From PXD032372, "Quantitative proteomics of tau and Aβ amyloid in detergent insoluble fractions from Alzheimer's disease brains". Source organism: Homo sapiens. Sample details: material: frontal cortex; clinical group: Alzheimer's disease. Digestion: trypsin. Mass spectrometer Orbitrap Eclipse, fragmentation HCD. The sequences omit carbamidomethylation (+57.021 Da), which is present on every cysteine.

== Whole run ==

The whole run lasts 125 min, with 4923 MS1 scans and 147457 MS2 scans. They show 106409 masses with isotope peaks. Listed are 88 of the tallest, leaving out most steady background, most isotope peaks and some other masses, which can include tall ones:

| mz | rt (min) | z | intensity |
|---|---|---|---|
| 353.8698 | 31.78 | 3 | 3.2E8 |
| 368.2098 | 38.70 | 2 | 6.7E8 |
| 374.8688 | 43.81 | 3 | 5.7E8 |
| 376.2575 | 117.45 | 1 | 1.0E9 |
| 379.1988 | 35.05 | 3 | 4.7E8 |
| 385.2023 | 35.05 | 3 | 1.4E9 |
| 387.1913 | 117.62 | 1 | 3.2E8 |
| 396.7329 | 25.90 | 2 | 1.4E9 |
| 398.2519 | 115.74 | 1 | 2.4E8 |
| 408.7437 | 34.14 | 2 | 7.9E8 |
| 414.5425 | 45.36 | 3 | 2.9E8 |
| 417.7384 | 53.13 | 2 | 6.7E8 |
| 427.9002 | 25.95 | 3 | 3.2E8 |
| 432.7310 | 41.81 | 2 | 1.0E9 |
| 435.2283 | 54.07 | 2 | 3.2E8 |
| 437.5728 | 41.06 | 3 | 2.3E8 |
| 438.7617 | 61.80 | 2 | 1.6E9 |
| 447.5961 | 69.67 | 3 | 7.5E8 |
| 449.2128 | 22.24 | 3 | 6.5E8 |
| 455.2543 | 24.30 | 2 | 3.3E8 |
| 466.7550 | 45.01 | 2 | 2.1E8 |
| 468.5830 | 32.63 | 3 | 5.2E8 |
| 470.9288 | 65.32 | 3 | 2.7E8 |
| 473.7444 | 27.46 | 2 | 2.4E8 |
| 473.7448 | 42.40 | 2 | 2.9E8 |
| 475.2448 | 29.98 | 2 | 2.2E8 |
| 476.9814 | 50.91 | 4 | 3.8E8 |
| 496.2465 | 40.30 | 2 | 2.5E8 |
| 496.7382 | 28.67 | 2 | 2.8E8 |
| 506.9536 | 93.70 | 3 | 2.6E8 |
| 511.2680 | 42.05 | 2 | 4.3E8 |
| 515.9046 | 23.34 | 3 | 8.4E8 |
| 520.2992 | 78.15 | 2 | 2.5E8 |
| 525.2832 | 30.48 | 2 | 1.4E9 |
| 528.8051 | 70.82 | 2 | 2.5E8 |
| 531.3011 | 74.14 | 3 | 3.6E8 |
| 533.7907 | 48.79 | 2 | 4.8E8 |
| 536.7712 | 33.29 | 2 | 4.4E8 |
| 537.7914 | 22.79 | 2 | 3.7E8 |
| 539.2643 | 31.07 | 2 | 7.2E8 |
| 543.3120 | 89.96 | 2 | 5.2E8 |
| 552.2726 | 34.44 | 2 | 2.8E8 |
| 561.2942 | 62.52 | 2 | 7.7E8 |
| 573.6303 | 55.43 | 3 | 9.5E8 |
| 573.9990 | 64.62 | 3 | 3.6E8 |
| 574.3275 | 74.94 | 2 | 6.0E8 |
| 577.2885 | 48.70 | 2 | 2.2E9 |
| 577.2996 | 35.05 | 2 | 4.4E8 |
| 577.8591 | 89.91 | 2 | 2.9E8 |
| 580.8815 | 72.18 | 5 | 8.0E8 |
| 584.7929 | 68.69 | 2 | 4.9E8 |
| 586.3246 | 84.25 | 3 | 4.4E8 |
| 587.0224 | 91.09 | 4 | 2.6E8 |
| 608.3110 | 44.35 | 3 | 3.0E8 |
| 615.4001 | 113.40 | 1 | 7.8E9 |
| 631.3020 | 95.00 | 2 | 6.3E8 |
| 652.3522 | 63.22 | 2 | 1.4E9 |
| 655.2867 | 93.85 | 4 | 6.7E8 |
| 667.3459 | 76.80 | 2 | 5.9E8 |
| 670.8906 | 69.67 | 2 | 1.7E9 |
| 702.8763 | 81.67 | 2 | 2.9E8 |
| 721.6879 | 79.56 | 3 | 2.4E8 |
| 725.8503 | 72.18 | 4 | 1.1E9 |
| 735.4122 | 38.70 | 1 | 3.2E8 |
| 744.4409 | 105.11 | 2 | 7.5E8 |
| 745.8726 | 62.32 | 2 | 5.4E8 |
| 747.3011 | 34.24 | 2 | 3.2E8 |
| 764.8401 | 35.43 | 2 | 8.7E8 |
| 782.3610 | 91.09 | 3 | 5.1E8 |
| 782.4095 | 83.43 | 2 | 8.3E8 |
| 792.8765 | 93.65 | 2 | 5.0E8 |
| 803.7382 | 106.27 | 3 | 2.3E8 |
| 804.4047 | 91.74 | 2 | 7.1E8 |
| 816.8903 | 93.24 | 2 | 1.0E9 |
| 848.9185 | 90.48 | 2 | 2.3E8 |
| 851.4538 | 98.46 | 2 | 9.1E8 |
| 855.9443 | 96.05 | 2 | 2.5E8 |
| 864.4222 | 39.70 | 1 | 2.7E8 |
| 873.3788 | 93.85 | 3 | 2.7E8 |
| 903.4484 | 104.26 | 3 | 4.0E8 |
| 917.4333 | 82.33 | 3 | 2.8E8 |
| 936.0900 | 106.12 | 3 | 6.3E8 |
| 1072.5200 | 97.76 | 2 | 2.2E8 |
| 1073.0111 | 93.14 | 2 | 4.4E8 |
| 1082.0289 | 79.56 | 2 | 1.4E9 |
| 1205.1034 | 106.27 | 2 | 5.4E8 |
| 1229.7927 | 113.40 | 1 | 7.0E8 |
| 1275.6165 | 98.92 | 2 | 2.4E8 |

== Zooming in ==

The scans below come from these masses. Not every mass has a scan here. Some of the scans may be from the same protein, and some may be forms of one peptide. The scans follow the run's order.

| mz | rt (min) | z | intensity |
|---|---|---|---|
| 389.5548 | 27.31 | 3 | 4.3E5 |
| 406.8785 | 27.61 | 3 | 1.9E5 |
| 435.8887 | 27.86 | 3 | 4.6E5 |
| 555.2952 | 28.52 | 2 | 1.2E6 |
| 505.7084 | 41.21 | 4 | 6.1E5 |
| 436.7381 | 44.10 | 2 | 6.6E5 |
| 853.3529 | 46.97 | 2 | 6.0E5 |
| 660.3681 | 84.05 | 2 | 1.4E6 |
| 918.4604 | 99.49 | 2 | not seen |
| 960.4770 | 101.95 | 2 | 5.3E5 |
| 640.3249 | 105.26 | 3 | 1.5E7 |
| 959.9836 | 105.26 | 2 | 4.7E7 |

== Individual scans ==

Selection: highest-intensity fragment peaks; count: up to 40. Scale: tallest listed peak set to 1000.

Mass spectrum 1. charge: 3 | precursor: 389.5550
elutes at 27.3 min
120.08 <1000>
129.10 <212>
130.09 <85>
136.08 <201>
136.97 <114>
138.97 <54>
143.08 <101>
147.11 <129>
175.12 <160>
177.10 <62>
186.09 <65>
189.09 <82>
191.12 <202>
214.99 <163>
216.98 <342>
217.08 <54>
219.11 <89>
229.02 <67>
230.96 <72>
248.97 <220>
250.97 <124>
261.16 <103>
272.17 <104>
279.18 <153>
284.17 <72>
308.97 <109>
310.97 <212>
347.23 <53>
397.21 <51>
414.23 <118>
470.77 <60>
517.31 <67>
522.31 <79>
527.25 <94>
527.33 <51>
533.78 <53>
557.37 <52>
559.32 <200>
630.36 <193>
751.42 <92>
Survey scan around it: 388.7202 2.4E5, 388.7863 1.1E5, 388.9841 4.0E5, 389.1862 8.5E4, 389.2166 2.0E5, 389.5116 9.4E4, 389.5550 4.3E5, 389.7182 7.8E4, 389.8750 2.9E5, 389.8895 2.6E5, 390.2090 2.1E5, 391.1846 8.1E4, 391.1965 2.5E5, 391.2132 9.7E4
Candidate: KIDGLLNEHK
How sure: 0.90
Assignments:
y1-H2O: 129.10
y1: 147.11
b4: 414.23
y4: 527.25
y1-NH3: 130.09
y2: 284.17
b4-NH3: 397.21

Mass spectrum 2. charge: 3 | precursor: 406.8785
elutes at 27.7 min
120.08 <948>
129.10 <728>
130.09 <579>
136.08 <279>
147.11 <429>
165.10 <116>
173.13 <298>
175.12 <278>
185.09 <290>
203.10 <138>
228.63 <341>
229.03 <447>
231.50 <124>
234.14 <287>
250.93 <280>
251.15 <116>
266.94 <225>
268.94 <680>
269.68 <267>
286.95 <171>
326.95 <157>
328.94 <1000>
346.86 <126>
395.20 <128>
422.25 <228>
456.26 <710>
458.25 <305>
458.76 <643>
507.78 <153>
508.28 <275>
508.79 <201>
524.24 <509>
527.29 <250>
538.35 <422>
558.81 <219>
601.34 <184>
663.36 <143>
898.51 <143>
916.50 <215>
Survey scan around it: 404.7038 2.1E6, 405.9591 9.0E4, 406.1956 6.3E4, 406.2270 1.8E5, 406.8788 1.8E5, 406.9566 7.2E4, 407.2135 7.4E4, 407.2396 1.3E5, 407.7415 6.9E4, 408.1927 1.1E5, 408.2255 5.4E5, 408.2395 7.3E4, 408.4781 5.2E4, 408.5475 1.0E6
Candidate: SHGLEPAAPSPR
How sure: 0.85
Close rivals: other (0.15)
Assignments:
y4: 456.26
b5: 524.24
y4^2+: 228.63
y1: 175.12
y5: 527.29
b4: 395.20

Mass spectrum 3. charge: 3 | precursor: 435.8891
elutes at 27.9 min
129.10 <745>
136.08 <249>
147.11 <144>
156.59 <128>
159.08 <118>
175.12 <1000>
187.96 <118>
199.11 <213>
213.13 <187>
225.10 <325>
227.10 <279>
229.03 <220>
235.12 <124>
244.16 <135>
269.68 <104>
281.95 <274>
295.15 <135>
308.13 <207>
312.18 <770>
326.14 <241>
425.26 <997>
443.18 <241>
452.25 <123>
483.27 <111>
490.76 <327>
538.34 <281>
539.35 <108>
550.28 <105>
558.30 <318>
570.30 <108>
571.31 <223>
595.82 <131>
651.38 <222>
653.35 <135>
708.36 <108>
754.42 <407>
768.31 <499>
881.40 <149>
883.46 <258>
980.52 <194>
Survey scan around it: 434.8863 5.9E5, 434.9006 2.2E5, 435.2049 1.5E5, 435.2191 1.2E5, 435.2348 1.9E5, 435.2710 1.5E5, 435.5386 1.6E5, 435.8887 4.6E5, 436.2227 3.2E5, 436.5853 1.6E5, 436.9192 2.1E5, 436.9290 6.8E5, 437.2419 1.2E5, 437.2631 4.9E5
Candidate: TSHPETDILHR
How sure: 0.99
Assignments:
y1: 175.12
y3: 425.26
y2: 312.18
b7: 768.31
y6: 754.42
y8^2+: 490.76
int. SH: 225.10
y4: 538.34
int. PE: 227.10
y7: 883.46
b3: 326.14
int. PETD: 443.18
int. PE-CO: 199.11
b3-H2O: 308.13
y8: 980.52
y3^2+: 213.13
b8: 881.40
y2-NH3: 295.15
y2^2+: 156.59
int. HP: 235.12
y9-H2O^2+: 550.28
y4^2+: 269.68

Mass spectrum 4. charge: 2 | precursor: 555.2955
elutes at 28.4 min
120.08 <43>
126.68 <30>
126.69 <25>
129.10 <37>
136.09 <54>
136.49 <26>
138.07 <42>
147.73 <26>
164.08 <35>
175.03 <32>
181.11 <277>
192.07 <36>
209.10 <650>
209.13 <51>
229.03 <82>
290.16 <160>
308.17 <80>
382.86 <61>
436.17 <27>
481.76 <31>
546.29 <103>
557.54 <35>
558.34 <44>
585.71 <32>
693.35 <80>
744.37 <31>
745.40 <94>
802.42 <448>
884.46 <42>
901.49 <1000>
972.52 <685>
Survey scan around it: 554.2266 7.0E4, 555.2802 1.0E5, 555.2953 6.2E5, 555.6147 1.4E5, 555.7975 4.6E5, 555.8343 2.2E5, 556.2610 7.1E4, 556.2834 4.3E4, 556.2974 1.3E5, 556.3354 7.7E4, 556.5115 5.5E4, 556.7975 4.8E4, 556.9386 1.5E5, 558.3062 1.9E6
Candidate: HAVGPRPQTF
How sure: 0.85
Close rivals: other (0.15)
Assignments:
y8: 901.49
y9: 972.52
b2: 209.10
y7: 802.42
a2: 181.11
b3-H2O: 290.16
prec-H2O^2+: 546.29
y6: 745.40
b3: 308.17
F immonium: 120.08
y8-NH3: 884.46

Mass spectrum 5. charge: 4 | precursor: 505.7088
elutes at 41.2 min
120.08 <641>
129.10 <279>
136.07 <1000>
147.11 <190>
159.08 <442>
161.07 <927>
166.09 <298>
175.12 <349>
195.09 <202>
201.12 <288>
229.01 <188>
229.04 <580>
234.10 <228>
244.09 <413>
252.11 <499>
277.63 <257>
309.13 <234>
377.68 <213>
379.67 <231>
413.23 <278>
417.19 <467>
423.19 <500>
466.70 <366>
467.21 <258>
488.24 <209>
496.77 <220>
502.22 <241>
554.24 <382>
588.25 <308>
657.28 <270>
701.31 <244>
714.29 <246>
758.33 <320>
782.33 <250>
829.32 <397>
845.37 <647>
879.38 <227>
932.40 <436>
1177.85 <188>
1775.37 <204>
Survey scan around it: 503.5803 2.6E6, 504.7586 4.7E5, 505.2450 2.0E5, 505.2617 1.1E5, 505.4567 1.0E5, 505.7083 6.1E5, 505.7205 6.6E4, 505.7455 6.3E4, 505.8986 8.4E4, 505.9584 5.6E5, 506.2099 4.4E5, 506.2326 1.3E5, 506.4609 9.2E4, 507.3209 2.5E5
Candidate: GMGGHGYGGAGDASSGFHGGHF
How sure: 0.90
Assignments:
Y immonium: 136.07
a2: 161.07
y8: 845.37
F immonium: 120.08
y8^2+: 423.19
int. GGH: 252.11
y4: 417.19
int. AS: 159.08
y9: 932.40
int. AGD: 244.09
y5: 554.24
y9^2+: 466.70
y7: 758.33
y12^2+: 588.25
y1: 166.09
y5^2+: 277.63
y6: 701.31
y10^2+: 502.22
int. GGHG: 309.13
y7^2+: 379.67
int. GH: 195.09

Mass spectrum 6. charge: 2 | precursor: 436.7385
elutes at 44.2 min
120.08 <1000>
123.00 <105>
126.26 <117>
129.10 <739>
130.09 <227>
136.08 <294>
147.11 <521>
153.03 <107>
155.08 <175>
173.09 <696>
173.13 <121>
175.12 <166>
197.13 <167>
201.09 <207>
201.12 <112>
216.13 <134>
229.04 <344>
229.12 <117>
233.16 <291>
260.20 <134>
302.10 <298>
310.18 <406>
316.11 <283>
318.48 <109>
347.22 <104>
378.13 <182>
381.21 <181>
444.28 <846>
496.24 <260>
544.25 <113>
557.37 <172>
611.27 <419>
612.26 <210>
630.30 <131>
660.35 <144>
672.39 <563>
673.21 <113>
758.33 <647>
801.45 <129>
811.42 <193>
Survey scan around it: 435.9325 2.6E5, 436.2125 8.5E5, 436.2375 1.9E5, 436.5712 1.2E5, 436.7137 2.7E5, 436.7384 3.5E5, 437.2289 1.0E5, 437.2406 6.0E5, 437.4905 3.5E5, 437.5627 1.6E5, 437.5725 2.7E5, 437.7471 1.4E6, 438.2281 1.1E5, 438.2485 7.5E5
Candidate: AEDIPSLK
How sure: 0.99
Assignments:
y4: 444.28
y1-H2O: 129.10
a2: 173.09
y6: 672.39
y1: 147.11
b3: 316.11
y1-NH3: 130.09
b2: 201.09
y5: 557.37
y2: 260.20
y7: 801.45
y3: 347.22
Another precursor seems to contribute: IFDDAYK, charge 2, m/z 436.21; its peaks: y2 310.18, y3 381.21, y4 496.24, y5 611.27, y6 758.33

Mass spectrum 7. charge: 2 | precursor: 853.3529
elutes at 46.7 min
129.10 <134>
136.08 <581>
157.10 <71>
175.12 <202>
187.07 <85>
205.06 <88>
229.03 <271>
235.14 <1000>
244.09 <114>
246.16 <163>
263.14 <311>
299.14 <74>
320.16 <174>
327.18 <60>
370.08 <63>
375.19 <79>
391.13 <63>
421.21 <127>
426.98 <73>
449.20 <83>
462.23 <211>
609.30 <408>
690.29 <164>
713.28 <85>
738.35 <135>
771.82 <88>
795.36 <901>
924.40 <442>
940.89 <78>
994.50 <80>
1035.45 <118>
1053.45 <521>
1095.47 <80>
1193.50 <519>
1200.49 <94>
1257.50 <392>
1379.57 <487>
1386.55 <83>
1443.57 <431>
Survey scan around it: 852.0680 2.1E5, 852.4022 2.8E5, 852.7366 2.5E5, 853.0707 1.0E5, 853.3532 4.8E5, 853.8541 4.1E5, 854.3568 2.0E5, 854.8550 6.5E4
Candidate: no peptide assigned

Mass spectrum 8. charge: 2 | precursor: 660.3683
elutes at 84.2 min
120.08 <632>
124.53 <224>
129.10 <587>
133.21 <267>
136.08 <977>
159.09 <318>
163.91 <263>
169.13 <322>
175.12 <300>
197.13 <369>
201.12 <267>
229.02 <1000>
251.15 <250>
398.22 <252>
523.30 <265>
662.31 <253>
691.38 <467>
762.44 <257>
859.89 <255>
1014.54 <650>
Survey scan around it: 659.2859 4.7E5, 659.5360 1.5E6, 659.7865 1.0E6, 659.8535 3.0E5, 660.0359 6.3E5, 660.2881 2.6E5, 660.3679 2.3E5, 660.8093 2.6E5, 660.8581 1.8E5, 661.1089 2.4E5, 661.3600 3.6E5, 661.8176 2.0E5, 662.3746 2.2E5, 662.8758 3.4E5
Candidate: no peptide assigned

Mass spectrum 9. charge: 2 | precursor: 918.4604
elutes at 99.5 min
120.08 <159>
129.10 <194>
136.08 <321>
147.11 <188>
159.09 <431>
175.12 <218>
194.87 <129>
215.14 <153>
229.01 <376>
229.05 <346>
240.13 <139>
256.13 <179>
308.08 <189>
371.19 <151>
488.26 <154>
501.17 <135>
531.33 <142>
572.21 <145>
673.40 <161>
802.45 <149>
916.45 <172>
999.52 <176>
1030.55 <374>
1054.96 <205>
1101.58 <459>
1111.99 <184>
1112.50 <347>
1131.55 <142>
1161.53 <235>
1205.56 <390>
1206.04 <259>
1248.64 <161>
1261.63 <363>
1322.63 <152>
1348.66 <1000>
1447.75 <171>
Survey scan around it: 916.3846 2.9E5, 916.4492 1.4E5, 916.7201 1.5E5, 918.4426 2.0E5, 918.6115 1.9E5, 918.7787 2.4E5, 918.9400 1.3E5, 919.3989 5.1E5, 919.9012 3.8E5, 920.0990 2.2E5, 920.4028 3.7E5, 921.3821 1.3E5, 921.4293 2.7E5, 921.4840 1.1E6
Candidate: LTSSVSCALDEAAAALTR
How sure: 0.99
Assignments:
y13: 1348.66
y11: 1101.58
y10: 1030.55
y12: 1261.63
y1: 175.12
y14: 1447.75
y7: 673.40
b5: 488.26
b2: 215.14
b4-H2O: 371.19
y8: 802.45
y5: 531.33

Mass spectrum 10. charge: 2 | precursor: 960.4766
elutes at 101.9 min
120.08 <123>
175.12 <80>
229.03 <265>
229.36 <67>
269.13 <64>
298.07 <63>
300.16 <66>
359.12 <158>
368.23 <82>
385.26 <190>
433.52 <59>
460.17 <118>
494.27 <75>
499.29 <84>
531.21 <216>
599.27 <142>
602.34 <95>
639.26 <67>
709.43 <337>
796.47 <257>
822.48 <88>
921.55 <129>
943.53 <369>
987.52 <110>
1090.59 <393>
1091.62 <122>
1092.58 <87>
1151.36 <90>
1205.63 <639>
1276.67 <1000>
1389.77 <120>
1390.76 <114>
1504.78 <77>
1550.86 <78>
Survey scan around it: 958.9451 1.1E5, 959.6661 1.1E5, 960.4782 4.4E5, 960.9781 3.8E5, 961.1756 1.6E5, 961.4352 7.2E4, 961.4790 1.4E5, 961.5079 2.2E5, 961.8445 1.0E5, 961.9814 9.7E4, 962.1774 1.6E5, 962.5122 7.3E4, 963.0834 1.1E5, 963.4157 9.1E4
Candidate: ATENDIAN(+0.98)FFSPLNPIR
How sure: 0.99
Assignments:
y11: 1276.67
y10: 1205.63
y9: 1090.59
y8: 943.53
y6: 709.43
y7: 796.47
b5: 531.21
y3: 385.26
int. END: 359.12
F immonium: 120.08
y12: 1389.77
int. TEND: 460.17
y4: 499.29
y3-NH3: 368.23
y1: 175.12
y13: 1504.78

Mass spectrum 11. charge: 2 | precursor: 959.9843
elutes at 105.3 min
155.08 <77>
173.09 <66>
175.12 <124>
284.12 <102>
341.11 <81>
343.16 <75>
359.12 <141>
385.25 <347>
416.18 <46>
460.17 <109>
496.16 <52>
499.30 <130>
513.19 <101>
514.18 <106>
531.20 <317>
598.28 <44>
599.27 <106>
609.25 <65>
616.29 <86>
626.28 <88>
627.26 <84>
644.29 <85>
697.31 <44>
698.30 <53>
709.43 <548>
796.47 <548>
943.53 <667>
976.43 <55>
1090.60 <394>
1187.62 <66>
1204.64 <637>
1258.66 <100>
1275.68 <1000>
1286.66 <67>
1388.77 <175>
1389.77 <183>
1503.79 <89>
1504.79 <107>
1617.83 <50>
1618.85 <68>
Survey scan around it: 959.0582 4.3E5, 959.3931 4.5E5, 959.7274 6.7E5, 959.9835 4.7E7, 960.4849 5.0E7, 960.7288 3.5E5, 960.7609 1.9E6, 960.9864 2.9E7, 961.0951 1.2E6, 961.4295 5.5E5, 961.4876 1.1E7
Relative to scan 10, this peptide measures about 0.98 Da lighter. The peaks in common include scan 10's b5, y1, y3, y4, y6, y7, y8 and y9. Shifted by that mass: scan 10's y10 to 1204.64, y11 to 1275.68, y12 to 1388.77, y13 to 1503.79.
Candidate: ATENDIANFFSPLNPIR
How sure: 0.99
Assignments:
y11: 1275.68
y8: 943.53
y10: 1204.64
y6: 709.43
y7: 796.47
y9: 1090.60
y3: 385.25
b5: 531.20
y12 isotope: 1389.77
y12: 1388.77
int. END: 359.12
y4: 499.30
y1: 175.12
int. TEND: 460.17
y13 isotope: 1504.79
b5-NH3: 514.18
b3-H2O: 284.12
b5-H2O: 513.19
y11-NH3: 1258.66
y13: 1503.79
b6-H2O: 626.28
a6: 616.29
b6: 644.29
b6-NH3: 627.26
int. END-H2O: 341.11
b2-H2O: 155.08
int. NDI: 343.16
b2: 173.09
y10-NH3: 1187.62
b9: 976.43
b7-NH3: 698.30
y14: 1617.83
b4: 416.18
b7-H2O: 697.31

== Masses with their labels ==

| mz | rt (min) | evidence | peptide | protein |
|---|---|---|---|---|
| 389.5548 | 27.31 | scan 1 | KIDGLLNEHK | PRR12 |
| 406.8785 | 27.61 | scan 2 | SHGLEPAAPSPR | PRR12 |
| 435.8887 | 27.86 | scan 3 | TSHPETDILHR | PRR12 |
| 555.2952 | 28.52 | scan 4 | HAVGPRPQTF | PRKCE |
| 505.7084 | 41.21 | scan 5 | GMGGHGYGGAGDASSGFHGGHF | HNRNPH3 |
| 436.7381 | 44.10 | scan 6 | AEDIPSLK | PRR12 |
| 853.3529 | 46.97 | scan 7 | unassigned | - |
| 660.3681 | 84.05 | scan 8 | unassigned | - |
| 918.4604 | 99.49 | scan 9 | LTSSVSCALDEAAAALTR | ANKRD17 (or a close relative) |
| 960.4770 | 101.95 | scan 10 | ATENDIAN(+0.98)FFSPLNPIR | HNRNPH3 |
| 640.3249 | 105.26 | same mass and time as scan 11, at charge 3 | ATENDIANFFSPLNPIR | HNRNPH3 |
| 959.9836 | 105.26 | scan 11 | ATENDIANFFSPLNPIR | HNRNPH3 |

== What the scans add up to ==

- Scans 1, 2, 3 and 6: 4 peptides of Proline-rich protein 12 (PRR12, Q9ULL5). These scans cover residues 37-47, 856-867, 1584-1591 and 1884-1893 of its 2036 residues.
- Scans 5, 10 and 11: 2 peptides of Heterogeneous nuclear ribonucleoprotein H3 (HNRNPH3, P31942). These scans cover residues 175-196 and 206-222 of its 346 residues.